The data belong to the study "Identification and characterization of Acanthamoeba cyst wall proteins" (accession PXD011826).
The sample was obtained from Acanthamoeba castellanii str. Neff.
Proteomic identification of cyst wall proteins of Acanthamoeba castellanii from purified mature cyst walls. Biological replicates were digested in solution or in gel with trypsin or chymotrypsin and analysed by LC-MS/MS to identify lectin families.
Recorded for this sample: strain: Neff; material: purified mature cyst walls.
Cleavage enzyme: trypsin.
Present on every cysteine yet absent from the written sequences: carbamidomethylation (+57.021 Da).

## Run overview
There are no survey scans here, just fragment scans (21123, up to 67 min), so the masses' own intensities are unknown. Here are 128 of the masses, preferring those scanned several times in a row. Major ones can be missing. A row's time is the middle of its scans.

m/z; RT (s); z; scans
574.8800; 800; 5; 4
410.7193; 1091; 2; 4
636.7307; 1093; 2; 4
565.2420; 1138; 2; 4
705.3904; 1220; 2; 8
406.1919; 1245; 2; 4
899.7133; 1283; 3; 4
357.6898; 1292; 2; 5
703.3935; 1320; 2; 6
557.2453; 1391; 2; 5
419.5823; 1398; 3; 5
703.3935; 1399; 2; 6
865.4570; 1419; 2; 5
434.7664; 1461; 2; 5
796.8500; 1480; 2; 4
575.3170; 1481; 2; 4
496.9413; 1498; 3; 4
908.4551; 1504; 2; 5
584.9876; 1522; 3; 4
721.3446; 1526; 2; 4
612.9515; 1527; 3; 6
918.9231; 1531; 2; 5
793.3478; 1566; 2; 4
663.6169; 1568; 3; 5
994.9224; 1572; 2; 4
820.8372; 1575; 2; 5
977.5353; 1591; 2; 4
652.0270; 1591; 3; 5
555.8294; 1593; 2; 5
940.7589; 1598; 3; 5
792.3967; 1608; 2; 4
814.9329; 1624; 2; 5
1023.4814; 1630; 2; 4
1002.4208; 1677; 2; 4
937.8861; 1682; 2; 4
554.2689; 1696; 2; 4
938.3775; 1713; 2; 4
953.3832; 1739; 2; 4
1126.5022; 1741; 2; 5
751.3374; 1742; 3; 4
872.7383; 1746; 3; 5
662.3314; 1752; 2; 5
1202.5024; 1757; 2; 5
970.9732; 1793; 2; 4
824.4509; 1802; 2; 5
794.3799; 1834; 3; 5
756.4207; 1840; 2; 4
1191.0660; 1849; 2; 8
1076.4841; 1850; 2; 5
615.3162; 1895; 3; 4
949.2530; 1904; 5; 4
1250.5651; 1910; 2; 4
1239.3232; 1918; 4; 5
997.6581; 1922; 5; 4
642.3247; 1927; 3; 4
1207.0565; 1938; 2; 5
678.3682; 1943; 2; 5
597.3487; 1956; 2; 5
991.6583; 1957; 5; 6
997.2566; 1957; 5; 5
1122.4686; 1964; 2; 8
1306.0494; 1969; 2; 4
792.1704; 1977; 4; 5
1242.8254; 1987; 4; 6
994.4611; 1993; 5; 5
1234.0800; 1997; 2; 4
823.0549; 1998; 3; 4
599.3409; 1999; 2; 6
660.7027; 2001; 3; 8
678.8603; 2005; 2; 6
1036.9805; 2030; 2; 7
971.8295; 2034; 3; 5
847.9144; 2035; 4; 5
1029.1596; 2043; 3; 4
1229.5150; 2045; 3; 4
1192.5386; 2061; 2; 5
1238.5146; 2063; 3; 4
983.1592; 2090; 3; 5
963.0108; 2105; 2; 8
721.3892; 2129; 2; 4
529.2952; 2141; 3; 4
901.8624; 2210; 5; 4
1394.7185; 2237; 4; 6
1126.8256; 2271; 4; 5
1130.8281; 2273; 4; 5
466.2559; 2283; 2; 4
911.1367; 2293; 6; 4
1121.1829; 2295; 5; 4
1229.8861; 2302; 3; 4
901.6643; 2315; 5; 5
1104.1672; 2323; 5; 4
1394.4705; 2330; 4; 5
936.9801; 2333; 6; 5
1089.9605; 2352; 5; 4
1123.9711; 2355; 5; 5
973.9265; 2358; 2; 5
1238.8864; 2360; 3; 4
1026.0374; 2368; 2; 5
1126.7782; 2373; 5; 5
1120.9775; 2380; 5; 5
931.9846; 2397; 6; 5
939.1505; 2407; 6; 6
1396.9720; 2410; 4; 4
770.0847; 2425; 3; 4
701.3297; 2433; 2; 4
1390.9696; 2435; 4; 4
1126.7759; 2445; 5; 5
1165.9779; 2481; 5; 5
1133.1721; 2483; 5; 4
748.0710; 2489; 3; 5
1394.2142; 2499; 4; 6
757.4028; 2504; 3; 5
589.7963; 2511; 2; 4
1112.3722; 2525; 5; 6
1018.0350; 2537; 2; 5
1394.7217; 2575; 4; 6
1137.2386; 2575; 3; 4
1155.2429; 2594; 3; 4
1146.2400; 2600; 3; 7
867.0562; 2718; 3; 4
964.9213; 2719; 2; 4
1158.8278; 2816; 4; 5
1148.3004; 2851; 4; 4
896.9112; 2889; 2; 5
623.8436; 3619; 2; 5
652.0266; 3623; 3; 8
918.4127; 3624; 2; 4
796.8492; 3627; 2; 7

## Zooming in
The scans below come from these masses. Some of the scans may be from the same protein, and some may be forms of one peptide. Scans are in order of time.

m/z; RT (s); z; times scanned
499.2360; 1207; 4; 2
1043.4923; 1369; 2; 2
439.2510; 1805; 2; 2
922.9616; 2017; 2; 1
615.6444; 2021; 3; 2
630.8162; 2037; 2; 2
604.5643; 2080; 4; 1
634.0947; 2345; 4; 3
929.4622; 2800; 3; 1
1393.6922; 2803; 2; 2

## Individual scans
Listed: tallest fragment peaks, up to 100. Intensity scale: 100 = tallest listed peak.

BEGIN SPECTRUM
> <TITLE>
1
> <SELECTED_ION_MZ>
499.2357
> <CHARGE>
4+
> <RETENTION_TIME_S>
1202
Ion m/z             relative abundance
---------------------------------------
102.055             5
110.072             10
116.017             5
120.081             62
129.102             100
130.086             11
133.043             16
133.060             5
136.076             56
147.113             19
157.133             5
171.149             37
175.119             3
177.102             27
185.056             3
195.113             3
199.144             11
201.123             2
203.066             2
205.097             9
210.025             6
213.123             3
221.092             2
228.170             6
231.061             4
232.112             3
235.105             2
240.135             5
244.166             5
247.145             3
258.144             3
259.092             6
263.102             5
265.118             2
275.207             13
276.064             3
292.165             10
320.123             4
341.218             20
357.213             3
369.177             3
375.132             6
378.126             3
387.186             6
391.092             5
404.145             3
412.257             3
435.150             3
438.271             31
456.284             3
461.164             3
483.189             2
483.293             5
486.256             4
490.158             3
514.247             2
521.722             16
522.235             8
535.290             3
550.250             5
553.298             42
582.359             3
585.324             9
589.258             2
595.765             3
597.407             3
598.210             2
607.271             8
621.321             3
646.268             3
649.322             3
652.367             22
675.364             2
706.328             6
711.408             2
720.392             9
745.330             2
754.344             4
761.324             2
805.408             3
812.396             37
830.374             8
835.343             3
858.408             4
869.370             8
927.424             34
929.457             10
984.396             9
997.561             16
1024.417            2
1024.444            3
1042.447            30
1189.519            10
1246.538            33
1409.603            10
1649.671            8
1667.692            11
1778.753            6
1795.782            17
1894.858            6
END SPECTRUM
Peptide candidates:
* VVKEEYGFDDCVDYKK (firm)
Identified fragments: 102.055 immonium E | 120.081 immonium F | 129.102 y1-H2O | 130.086 y1-NH3 | 133.043 immonium C(cam) | 136.076 immonium Y | 147.113 y1 | 171.149 a2 | 177.102 int GF-CO | 199.144 b2 | 203.066 int DD-CO | 205.097 int GF | 221.092 int YG | 228.170 int VK | 231.061 int DD | 235.105 int FD-CO | 240.135 int KE-H2O | 258.144 int KE | 259.092 int EE | 263.102 int FD | 275.207 y2 | 276.064 int DC | 292.165 int YK | 320.123 int GFD | 357.213 int VKE | 369.177 int KEE-H2O | 375.132 int DCV | 378.126 int FDD | 387.186 int KEE | 391.092 int DDC | 435.150 int GFDD | 438.271 y3 | 456.284 b4 | 483.189 int YGFD | 486.256 int VKEE | 490.158 int DDCV | 535.290 y4-H2O | 550.250 int KEEY | 553.298 y4 | 585.324 b5 | 652.367 y5 | 805.408 b7 | 812.396 y6 | 927.424 y7 | 1024.444 y8-H2O | 1042.447 y8 | 1189.519 y9 | 1246.538 y10 | 1409.603 y11 | 1649.671 y13-H2O | 1667.692 y13 | 1778.753 y14-NH3 | 1795.782 y14 | 1894.858 y15
Looks chimeric with: ALHQQHDVLLKEVAAPPK [z=4] - 244.166 y2 | 341.218 y3 | 412.257 y4 | 483.293 y5 | 582.359 y6 | 711.408 y7 | 929.457 b8

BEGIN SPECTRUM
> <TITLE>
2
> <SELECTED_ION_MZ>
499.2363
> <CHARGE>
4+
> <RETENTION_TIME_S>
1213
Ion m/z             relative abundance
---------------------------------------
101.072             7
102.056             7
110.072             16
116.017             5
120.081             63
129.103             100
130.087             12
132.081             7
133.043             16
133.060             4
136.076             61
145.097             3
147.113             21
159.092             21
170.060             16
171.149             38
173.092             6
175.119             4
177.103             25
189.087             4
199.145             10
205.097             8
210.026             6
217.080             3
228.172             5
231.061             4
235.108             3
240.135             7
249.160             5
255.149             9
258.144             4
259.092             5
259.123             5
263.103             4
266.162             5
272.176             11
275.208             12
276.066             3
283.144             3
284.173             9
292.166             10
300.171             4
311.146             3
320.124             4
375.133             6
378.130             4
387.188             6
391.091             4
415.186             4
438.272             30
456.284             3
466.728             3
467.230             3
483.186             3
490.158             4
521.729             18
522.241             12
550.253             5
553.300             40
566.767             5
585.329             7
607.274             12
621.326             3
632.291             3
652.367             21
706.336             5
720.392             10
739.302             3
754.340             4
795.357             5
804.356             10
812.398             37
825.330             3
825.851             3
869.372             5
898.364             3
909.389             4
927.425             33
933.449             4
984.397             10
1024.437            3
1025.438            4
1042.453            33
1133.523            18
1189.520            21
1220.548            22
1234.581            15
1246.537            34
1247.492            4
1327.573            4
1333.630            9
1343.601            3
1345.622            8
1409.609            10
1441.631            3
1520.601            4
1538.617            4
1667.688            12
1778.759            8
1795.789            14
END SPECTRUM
Same precursor as scan 1 and at about the same time. Shared peaks include that scan's y6, y7, y8, y9, y10, y11, y13 and y14.
Peptide candidates:
* VVKEEYGFDDCVDYKK (firm)
Identified fragments: 102.056 immonium E | 120.081 immonium F | 129.103 y1-H2O | 130.087 y1-NH3 | 133.043 immonium C(cam) | 136.076 immonium Y | 147.113 y1 | 171.149 a2 | 177.103 int GF-CO | 199.145 b2 | 205.097 int GF | 228.172 int VK | 231.061 int DD | 235.108 int FD-CO | 240.135 int KE-H2O | 258.144 int KE | 259.092 int EE | 263.103 int FD | 275.208 y2 | 276.066 int DC | 292.166 int YK | 320.124 int GFD | 375.133 int DCV | 378.130 int FDD | 387.188 int KEE | 391.091 int DDC | 438.272 y3 | 456.284 b4 | 483.186 int YGFD | 490.158 int DDCV | 521.729 y8 2+ | 550.253 int KEEY | 553.300 y4 | 585.329 b5 | 632.291 y15 3+ | 652.367 y5 | 812.398 y6 | 927.425 y7 | 1024.437 y8-H2O | 1025.438 y8-H2O 13C | 1042.453 y8 | 1189.520 y9 | 1246.537 y10 | 1409.609 y11 | 1441.631 b12 | 1667.688 y13 | 1778.759 y14-NH3 | 1795.789 y14

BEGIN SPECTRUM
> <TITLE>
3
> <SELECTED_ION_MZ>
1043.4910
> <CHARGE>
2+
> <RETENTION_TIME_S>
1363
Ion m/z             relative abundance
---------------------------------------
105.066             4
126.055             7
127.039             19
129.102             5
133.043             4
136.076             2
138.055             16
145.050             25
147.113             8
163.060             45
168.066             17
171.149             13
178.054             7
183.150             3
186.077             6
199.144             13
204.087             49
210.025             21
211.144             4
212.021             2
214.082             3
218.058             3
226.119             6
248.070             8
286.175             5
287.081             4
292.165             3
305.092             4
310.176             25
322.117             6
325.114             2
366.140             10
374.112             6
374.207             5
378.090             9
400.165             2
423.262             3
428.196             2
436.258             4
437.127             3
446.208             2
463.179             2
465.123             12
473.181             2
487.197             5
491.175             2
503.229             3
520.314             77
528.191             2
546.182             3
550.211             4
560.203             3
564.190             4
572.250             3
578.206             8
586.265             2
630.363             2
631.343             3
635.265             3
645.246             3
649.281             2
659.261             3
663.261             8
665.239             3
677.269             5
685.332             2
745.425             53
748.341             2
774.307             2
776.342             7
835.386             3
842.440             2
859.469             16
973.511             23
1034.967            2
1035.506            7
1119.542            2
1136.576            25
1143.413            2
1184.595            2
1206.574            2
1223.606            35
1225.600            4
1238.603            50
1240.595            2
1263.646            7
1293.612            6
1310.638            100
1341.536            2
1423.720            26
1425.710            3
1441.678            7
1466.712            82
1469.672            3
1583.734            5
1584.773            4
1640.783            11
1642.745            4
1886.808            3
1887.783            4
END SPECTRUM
Peptide candidates:
* VVSCGCISSYNNPQPIYK (firm)
Identified fragments: 129.102 y1-H2O | 133.043 immonium C(cam) | 136.076 immonium Y | 147.113 y1 | 171.149 a2 | 183.150 int PI-CO | 199.144 b2 | 211.144 int PI | 218.058 int CG | 226.119 int PQ | 248.070 int SC | 286.175 b3 | 287.081 int SCG-H2O | 292.165 y2-H2O | 305.092 int SCG | 310.176 y2 | 374.207 int PIY | 378.090 int CGC | 423.262 y3 | 428.196 b4-H2O | 436.258 int PQPI | 446.208 b4 | 465.123 int SCGC | 491.175 int CGCI | 503.229 b5 | 520.314 y4 | 631.343 y5-NH3 | 635.265 a6 | 645.246 b6-H2O | 663.261 b6 | 745.425 y6 | 776.342 b7 | 842.440 y7-NH3 | 859.469 y7 | 973.511 y8 | 1119.542 y9-NH3 | 1136.576 y9 | 1206.574 y10-NH3 | 1223.606 y10 | 1293.612 y11-NH3 | 1310.638 y11 | 1423.720 y12 | 1640.783 y14

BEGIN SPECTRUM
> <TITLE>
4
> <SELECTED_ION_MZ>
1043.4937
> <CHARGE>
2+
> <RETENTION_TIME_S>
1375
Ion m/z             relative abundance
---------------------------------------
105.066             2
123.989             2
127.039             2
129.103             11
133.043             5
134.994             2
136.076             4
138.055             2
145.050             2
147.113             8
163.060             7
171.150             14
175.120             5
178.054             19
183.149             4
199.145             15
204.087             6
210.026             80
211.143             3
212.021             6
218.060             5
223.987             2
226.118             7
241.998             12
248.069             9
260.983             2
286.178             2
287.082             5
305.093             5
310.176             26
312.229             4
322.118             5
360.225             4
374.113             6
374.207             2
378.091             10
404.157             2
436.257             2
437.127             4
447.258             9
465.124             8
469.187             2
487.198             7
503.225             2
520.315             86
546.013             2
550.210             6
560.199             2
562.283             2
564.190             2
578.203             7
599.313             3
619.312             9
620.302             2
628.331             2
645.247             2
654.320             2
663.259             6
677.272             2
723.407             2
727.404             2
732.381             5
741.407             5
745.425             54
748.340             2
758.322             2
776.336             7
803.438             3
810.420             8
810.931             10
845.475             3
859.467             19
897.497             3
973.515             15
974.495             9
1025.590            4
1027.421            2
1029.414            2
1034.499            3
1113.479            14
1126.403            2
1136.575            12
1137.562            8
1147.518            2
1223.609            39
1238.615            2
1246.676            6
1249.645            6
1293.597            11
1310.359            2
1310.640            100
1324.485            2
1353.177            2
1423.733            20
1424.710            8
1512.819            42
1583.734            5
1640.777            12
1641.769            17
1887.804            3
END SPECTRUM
The same precursor as scan 3 and at about the same time. The peaks in common include scan 3's y6, y7, y8, y9, y10, y11, y12 and y14.
Peptide candidates:
* VVSCGCISSYNNPQPIYK (firm)
Identified fragments: 129.103 y1-H2O | 133.043 immonium C(cam) | 136.076 immonium Y | 147.113 y1 | 171.150 a2 | 183.149 int PI-CO | 199.145 b2 | 211.143 int PI | 218.060 int CG | 226.118 int PQ | 248.069 int SC | 286.178 b3 | 287.082 int SCG-H2O | 305.093 int SCG | 310.176 y2 | 374.207 int PIY | 378.091 int CGC | 436.257 int PQPI | 465.124 int SCGC | 503.225 b5 | 520.315 y4 | 645.247 b6-H2O | 663.259 b6 | 745.425 y6 | 776.336 b7 | 859.467 y7 | 973.515 y8 | 1034.499 precursor-H2O 2+ | 1113.479 b10 | 1136.575 y9 | 1223.609 y10 | 1293.597 y11-NH3 | 1310.640 y11 | 1423.733 y12 | 1583.734 y13 | 1640.777 y14 | 1641.769 y14 13C

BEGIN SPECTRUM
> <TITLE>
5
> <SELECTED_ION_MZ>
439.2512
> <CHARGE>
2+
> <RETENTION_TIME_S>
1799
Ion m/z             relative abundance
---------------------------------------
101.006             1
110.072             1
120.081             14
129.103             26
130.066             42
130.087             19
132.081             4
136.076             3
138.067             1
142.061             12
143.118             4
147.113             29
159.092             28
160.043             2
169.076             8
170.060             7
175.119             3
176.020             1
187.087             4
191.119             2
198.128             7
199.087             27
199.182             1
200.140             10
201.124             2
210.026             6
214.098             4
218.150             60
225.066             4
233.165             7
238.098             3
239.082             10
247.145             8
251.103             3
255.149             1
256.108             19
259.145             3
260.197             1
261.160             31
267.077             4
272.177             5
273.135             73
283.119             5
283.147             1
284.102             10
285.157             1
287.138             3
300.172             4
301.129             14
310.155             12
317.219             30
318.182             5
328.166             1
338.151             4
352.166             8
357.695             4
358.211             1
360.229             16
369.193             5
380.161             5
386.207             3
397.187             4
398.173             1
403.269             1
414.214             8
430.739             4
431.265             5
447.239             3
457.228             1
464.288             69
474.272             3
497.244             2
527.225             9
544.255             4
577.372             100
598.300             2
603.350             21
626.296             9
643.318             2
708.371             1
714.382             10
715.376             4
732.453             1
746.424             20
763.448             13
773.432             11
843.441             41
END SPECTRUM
Peptide candidates:
* NWLFVAK (firm)
Identified fragments: 120.081 immonium F | 129.103 y1-H2O | 130.087 y1-NH3 | 147.113 y1 | 159.092 immonium W | 200.140 y2-H2O | 201.124 y2-NH3 | 218.150 y2 | 233.165 int LF-CO | 247.145 int FV | 261.160 int LF | 272.177 int WL-CO | 273.135 a2 | 283.119 b2-H2O | 284.102 b2-NH3 | 300.172 int WL | 301.129 b2 | 317.219 y3 | 318.182 int FVA | 360.229 int LFV | 397.187 b3-NH3 | 414.214 b3 | 430.739 precursor-NH3 2+ | 431.265 int LFVA | 447.239 int WLF | 464.288 y4 | 544.255 b4-NH3 | 577.372 y5 | 746.424 y6-NH3 | 763.448 y6

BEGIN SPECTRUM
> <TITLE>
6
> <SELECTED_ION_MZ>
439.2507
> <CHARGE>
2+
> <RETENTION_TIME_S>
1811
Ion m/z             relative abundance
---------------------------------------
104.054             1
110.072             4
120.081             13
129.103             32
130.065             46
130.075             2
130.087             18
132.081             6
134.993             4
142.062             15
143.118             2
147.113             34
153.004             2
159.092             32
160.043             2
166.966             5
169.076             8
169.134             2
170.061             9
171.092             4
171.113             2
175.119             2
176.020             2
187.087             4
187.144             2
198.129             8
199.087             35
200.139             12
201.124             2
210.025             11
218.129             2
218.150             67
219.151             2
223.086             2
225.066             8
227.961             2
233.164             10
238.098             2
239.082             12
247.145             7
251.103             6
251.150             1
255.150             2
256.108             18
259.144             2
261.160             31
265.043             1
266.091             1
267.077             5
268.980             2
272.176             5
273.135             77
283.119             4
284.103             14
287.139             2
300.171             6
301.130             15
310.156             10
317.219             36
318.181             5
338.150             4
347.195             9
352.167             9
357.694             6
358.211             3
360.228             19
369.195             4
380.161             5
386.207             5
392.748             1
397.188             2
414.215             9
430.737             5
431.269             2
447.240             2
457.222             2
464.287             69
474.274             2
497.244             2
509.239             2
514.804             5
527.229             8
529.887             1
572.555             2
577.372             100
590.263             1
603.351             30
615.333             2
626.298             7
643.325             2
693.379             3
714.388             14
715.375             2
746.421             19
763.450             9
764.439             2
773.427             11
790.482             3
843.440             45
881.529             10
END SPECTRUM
The same precursor as scan 5 and at about the same time. Shared peaks include that scan's b2, b3, y1, y2, y3, y4, y5 and y6.
Peptide candidates:
* NWLFVAK (firm)
Identified fragments: 120.081 immonium F | 129.103 y1-H2O | 130.087 y1-NH3 | 143.118 int VA-CO | 147.113 y1 | 159.092 immonium W | 171.113 int VA | 200.139 y2-H2O | 201.124 y2-NH3 | 218.150 y2 | 219.151 int FV-CO | 233.164 int LF-CO | 247.145 int FV | 261.160 int LF | 272.176 int WL-CO | 273.135 a2 | 283.119 b2-H2O | 284.103 b2-NH3 | 300.171 int WL | 301.130 b2 | 317.219 y3 | 318.181 int FVA | 360.228 int LFV | 397.188 b3-NH3 | 414.215 b3 | 430.737 precursor-NH3 2+ | 447.240 int WLF | 464.287 y4 | 577.372 y5 | 643.325 b5-NH3 | 746.421 y6-NH3 | 763.450 y6

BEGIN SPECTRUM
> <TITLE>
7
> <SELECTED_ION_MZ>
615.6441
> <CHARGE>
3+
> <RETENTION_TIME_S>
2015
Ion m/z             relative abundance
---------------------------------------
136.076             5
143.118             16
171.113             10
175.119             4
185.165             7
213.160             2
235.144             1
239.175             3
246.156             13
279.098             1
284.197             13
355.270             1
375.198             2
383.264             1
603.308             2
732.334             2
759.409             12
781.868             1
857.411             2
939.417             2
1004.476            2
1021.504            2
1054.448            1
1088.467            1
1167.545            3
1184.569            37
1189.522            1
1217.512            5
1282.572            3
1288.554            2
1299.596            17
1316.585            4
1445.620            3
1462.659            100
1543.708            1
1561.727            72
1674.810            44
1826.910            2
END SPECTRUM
Peptide candidates:
* GLLVYDYFDRVEEAR (firm)
Identified fragments: 136.076 immonium Y | 143.118 a2 | 171.113 b2 | 175.119 y1 | 185.165 int LV-CO | 213.160 int LV | 246.156 y2 | 279.098 int YD | 284.197 b3 | 355.270 a4 | 375.198 y3 | 383.264 b4 | 603.308 y5 | 759.409 y6 | 857.411 y7-NH3 | 1004.476 y8-NH3 | 1021.504 y8 | 1167.545 y9-NH3 | 1184.569 y9 | 1282.572 y10-NH3 | 1299.596 y10 | 1445.620 y11-NH3 | 1462.659 y11 | 1543.708 y12-H2O | 1561.727 y12 | 1674.810 y13

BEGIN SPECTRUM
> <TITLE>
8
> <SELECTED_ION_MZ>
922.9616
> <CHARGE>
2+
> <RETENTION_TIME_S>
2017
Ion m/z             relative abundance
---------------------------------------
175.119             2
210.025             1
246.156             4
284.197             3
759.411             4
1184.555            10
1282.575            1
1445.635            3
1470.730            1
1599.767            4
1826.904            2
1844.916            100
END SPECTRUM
Same neutral mass as scan 7, in a different charge state and at about the same time. Shared peaks include scan 7's b3, y1, y2 and y6.
Peptide candidates:
* GLLVYDYFDRVEEAR (good)
Identified fragments: 175.119 y1 | 246.156 y2 | 284.197 b3 | 759.411 y6 | 1282.575 y10-NH3 | 1445.635 y11-NH3 | 1470.730 b12 | 1599.767 b13 | 1844.916 precursor

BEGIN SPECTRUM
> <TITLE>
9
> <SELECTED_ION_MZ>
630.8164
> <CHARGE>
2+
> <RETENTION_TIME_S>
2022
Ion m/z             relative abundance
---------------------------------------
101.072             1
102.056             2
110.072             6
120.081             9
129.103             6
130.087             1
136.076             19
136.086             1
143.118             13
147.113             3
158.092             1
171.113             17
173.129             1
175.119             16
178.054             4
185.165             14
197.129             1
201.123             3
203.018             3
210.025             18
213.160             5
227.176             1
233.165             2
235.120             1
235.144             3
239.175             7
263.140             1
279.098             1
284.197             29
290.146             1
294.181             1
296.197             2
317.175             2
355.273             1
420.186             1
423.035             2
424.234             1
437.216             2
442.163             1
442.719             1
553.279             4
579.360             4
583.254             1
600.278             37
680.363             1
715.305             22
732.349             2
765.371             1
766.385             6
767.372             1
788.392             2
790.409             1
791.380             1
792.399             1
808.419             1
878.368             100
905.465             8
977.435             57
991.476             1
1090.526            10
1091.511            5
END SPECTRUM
Relative to scan 7, this peptide measures about 584.29 Da lighter. The peaks in common include that scan's b2, b3 and y1. Moved by the same mass: scan 7's y8 to 437.216 (y3 here), y9 to 600.278 (y4 here), y10 to 715.305 (y5 here), y11 to 878.368 (y6 here), y12 to 977.435 (y7 here).
Peptide candidates:
* GLLVYDYFDR (firm)
Identified fragments: 120.081 immonium F | 136.076 immonium Y | 143.118 a2 | 158.092 y1-NH3 | 171.113 b2 | 175.119 y1 | 185.165 int LV-CO | 213.160 int LV | 227.176 int LL | 235.144 int VY-CO | 263.140 int VY | 279.098 int YD | 284.197 b3 | 290.146 y2 | 420.186 y3-NH3 | 437.216 y3 | 442.163 int YDY | 583.254 y4-NH3 | 600.278 y4 | 715.305 y5 | 878.368 y6 | 977.435 y7 | 1090.526 y8

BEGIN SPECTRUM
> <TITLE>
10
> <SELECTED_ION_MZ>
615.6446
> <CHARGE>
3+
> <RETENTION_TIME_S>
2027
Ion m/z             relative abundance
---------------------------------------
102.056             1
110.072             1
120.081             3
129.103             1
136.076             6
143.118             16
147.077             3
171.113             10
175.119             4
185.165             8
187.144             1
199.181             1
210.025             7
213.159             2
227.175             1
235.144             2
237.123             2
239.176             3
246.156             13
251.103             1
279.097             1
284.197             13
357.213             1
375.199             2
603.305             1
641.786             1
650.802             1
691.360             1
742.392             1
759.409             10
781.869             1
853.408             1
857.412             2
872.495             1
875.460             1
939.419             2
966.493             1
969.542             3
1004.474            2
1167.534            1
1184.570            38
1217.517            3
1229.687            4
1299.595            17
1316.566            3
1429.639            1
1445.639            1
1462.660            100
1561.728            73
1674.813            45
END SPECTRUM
The same precursor as scan 7 and at about the same time. Shared peaks include scan 7's y3, y5, y6, y9, y10, y11, y12 and y13.
Peptide candidates:
* GLLVYDYFDRVEEAR (firm)
Identified fragments: 102.056 immonium E | 120.081 immonium F | 136.076 immonium Y | 143.118 a2 | 171.113 b2 | 175.119 y1 | 185.165 int LV-CO | 199.181 int LL-CO | 213.159 int LV | 227.175 int LL | 246.156 y2 | 251.103 int YD-CO | 279.097 int YD | 284.197 b3 | 375.199 y3 | 603.305 y5 | 641.786 y10-NH3 2+ | 742.392 y6-NH3 | 759.409 y6 | 857.412 y7-NH3 | 1004.474 y8-NH3 | 1167.534 y9-NH3 | 1184.570 y9 | 1299.595 y10 | 1445.639 y11-NH3 | 1462.660 y11 | 1561.728 y12 | 1674.813 y13

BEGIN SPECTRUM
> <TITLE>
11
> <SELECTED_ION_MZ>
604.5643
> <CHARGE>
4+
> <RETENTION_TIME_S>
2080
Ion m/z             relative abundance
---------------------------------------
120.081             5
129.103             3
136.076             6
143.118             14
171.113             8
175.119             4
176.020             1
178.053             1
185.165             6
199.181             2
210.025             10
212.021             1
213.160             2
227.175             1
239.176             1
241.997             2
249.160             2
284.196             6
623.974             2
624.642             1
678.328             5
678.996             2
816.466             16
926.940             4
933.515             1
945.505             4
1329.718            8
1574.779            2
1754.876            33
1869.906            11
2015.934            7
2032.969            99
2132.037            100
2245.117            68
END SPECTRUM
Against scan 10, the neutral mass is about 570.32 Da heavier. Shared peaks include that scan's b2, b3 and y1. Moved by the same mass: that scan's y2 to 816.466 (y7 here), y3 to 945.505 (y8 here), y6 to 1329.718 (y11 here), y9 to 1754.876 (y14 here), y10 to 1869.906 (y15 here).
Peptide candidates:
* GLLVYDYFDRVEEARTELAR (good)
Identified fragments: 120.081 immonium F | 136.076 immonium Y | 143.118 a2 | 171.113 b2 | 175.119 y1 | 185.165 int LV-CO | 199.181 int LL-CO | 213.160 int LV | 227.175 int LL | 284.196 b3 | 623.974 y15 3+ | 678.328 y16 3+ | 816.466 y7 | 926.940 y15-NH3 2+ | 945.505 y8 | 1329.718 y11 | 1574.779 y13-NH3 | 1754.876 y14 | 1869.906 y15 | 2015.934 y16-NH3 | 2032.969 y16 | 2132.037 y17 | 2245.117 y18

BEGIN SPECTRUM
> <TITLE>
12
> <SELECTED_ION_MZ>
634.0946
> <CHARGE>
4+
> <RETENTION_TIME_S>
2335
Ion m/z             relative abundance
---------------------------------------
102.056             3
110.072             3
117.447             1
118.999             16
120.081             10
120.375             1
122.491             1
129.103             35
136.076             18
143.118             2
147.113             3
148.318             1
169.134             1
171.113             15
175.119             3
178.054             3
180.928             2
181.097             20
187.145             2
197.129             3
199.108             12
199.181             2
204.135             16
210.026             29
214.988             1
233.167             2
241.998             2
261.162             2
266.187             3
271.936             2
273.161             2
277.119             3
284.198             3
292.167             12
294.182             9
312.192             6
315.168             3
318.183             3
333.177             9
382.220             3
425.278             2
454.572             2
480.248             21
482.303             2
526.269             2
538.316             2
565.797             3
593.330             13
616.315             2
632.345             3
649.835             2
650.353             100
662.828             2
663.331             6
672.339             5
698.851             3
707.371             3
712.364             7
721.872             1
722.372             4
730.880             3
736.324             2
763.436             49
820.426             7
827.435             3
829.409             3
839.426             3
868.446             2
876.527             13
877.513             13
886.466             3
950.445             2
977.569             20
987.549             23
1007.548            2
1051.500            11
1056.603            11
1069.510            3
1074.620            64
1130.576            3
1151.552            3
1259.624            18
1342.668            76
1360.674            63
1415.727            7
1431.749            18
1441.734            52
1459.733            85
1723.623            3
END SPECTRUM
Peptide candidates:
* YKTTISHGLEE(me)SVPTLLGLFEGK (fair)
Identified fragments: 102.056 immonium E | 110.072 immonium H | 120.081 immonium F | 129.103 y1-H2O | 136.076 immonium Y | 143.118 int GL-CO | 147.113 y1 | 169.134 int VP-CO | 171.113 int GL | 181.097 int PT-H2O | 197.129 int VP | 199.108 int PT | 204.135 y2 | 233.167 int LF-CO | 261.162 int LF | 277.119 int FE | 284.198 int LLG | 292.167 b2 | 294.182 int PTL-H2O | 312.192 int PTL | 315.168 y3-H2O | 318.183 int GLF | 333.177 y3 | 382.220 y7 2+ | 425.278 int PTLL | 480.248 y4 | 565.797 b10 2+ | 593.330 y5 | 632.345 y6-H2O | 650.353 y6 | 721.872 b13-NH3 2+ | 763.436 y7 | 820.426 b15-H2O 2+ | 876.527 y8 | 977.569 y9 | 1056.603 y10-H2O | 1074.620 y10 | 1130.576 b10 | 1342.668 b12-H2O | 1360.674 b12 | 1431.749 a13 | 1441.734 b13-H2O | 1459.733 b13

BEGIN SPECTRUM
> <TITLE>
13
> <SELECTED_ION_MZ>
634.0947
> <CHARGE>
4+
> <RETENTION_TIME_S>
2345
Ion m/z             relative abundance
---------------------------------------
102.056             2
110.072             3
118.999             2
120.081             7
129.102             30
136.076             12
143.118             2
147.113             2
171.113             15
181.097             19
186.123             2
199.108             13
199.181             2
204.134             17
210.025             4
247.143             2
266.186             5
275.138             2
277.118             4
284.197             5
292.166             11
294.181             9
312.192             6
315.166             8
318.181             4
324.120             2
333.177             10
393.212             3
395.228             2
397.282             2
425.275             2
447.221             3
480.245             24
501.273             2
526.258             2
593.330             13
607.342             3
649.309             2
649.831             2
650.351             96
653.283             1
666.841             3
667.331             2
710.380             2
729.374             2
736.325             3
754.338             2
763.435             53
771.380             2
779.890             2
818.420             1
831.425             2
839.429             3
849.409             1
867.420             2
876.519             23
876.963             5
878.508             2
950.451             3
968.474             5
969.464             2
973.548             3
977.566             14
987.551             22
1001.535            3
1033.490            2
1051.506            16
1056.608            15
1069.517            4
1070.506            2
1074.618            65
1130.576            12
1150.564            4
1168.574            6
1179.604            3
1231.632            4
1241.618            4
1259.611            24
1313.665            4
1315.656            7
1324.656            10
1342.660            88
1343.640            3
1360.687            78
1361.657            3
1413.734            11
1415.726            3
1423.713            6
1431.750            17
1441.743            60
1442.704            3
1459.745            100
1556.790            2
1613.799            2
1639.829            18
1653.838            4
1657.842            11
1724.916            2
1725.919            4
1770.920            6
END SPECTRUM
Peptide candidates:
* YKTTISHGLEE(me)SVPTLLGLFEGK (fair)
* YKTTISHGLE(me)ESVPTLLGLFEGK (speculative)
Identified fragments (first sequence): 102.056 immonium E | 110.072 immonium H | 120.081 immonium F | 129.102 y1-H2O | 136.076 immonium Y | 143.118 int GL-CO | 147.113 y1 | 171.113 int GL | 181.097 int PT-H2O | 186.123 y2-H2O | 199.108 int PT | 204.134 y2 | 275.138 b2-NH3 | 277.118 int FE | 284.197 int LLG | 292.166 b2 | 294.181 int PTL-H2O | 312.192 int PTL | 315.166 y3-H2O | 318.181 int GLF | 333.177 y3 | 393.212 b3 | 397.282 int LLGL | 425.275 int PTLL | 447.221 int GLFE | 480.245 y4 | 501.273 b9 2+ | 593.330 y5 | 607.342 b5 | 650.351 y6 | 763.435 y7 | 876.519 y8 | 876.963 b16-H2O 2+ | 973.548 a9 | 977.566 y9 | 1001.535 b9 | 1056.608 y10-H2O | 1074.618 y10 | 1130.576 b10 | 1342.660 b12-H2O | 1343.640 b12-NH3 | 1431.750 a13 | 1441.743 b13-H2O | 1442.704 b13-NH3 | 1459.745 b13 | 1556.790 b14 | 1639.829 b15-H2O | 1657.842 b15 | 1770.920 b16

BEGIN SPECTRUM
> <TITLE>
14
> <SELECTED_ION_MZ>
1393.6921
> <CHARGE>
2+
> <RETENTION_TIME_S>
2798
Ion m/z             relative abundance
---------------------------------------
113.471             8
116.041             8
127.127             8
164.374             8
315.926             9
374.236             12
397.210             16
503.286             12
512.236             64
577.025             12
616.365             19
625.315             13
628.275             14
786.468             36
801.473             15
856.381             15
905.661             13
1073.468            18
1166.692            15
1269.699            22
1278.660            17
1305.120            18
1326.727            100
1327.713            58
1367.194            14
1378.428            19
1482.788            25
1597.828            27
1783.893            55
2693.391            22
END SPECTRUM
Peptide candidates:
* ACPEGIDLFWDGVGGPTLDAVLENLK (good)
Identified fragments: 374.236 y3 | 397.210 int PEGI | 503.286 y4 | 512.236 int PEGID | 616.365 y5 | 625.315 int PEGIDL | 628.275 b6 | 786.468 y7 | 856.381 b8 | 1269.699 y12 | 1326.727 y13 | 1482.788 y15 | 1597.828 y16 | 1783.893 y17

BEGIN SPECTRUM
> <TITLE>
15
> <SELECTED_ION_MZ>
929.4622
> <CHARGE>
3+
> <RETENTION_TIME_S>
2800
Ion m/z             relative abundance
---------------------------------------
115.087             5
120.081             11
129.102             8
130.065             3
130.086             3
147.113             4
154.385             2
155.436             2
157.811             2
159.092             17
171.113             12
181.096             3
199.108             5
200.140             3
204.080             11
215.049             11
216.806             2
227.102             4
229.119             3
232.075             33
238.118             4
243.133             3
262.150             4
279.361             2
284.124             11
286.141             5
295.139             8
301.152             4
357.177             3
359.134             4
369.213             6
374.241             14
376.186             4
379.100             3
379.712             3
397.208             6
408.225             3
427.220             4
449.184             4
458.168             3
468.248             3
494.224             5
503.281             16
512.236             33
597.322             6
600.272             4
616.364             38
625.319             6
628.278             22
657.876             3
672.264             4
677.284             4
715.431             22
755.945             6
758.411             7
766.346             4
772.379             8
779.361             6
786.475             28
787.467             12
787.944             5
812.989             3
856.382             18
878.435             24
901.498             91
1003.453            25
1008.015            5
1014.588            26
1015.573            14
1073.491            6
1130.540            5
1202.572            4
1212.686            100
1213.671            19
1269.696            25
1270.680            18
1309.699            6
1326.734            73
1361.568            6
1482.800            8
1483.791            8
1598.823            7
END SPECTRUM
Same neutral mass as scan 14, in a different charge state and at about the same time. Shared peaks include scan 14's b8, y3, y4, y5, y7, y12, y13 and y15.
Peptide candidates:
* ACPEGIDLFWDGVGGPTLDAVLENLK (firm)
Identified fragments: 120.081 immonium F | 129.102 y1-H2O | 130.086 y1-NH3 | 147.113 y1 | 159.092 immonium W | 171.113 int GI | 181.096 int PT-H2O | 199.108 int PT | 204.080 a2 | 227.102 int PE | 229.119 int ID | 232.075 b2 | 243.133 int LE | 284.124 int PEG | 286.141 int GID | 357.177 int LEN | 359.134 int WDG | 369.213 int GPTL | 374.241 y3 | 376.186 int DLF | 397.208 int PEGI | 427.220 int PTLD | 449.184 int FWD | 458.168 b4 | 503.281 y4 | 512.236 int PEGID | 597.322 int PTLDAV | 616.364 y5 | 625.319 int PEGIDL | 628.278 b6 | 715.431 y6 | 786.475 y7 | 856.382 b8 | 901.498 y8 | 1003.453 b9 | 1014.588 y9 | 1212.686 y11 | 1269.696 y12 | 1309.699 y13-NH3 | 1326.734 y13 | 1361.568 b12 | 1482.800 y15 | 1483.791 y15 13C

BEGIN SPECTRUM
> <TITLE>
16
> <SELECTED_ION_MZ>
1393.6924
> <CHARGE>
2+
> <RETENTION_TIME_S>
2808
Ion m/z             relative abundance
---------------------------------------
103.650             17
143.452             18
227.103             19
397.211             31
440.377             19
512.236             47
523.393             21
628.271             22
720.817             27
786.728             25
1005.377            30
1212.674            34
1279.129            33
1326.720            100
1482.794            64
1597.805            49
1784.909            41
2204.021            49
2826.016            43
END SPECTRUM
The same precursor as scan 14 and at about the same time. The peaks in common include that scan's b6, y13 and y15.
Peptide candidates:
* ACPEGIDLFWDGVGGPTLDAVLENLK (tentative)
Identified fragments: 397.211 int PEGI | 512.236 int PEGID | 628.271 b6 | 1212.674 y11 | 1326.720 y13 | 1482.794 y15

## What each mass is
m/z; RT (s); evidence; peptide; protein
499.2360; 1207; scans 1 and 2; VVKEEYGFDDCVDYKK; Oxidoreductase, zincbinding dehydrogenase superfamily protein (L8GYF9)
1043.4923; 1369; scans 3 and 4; VVSCGCISSYNNPQPIYK; Oxidoreductase, zincbinding dehydrogenase superfamily protein (L8GYF9)
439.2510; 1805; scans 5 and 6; NWLFVAK; Oxidoreductase, zincbinding dehydrogenase superfamily protein (L8GYF9)
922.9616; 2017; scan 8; GLLVYDYFDRVEEAR; Oxidoreductase, zincbinding dehydrogenase superfamily protein (L8GYF9)
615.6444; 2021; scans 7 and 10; GLLVYDYFDRVEEAR; Oxidoreductase, zincbinding dehydrogenase superfamily protein (L8GYF9)
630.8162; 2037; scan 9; GLLVYDYFDR; Oxidoreductase, zincbinding dehydrogenase superfamily protein (L8GYF9)
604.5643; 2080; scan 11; GLLVYDYFDRVEEARTELAR; Oxidoreductase, zincbinding dehydrogenase superfamily protein (L8GYF9)
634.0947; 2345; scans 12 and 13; YKTTISHGLEE(me)SVPTLLGLFEGK (uncertain); Oxidoreductase, zincbinding dehydrogenase superfamily protein (L8GYF9), if the peptide is right
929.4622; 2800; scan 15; ACPEGIDLFWDGVGGPTLDAVLENLK; Oxidoreductase, zincbinding dehydrogenase superfamily protein (L8GYF9)
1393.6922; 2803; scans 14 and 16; ACPEGIDLFWDGVGGPTLDAVLENLK; Oxidoreductase, zincbinding dehydrogenase superfamily protein (L8GYF9)

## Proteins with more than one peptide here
- Scans 1, 2, 3, 4, 5, 6, 7, 8, 9, 10, 11, 14 and 15: 7 peptides of Oxidoreductase, zincbinding dehydrogenase superfamily protein (ACA1_315630, L8GYF9). These scans cover residues 195-210, 222-247, 252-276 and 278-297 of its 348 residues. Scans 12, 13 and 16 may belong here too.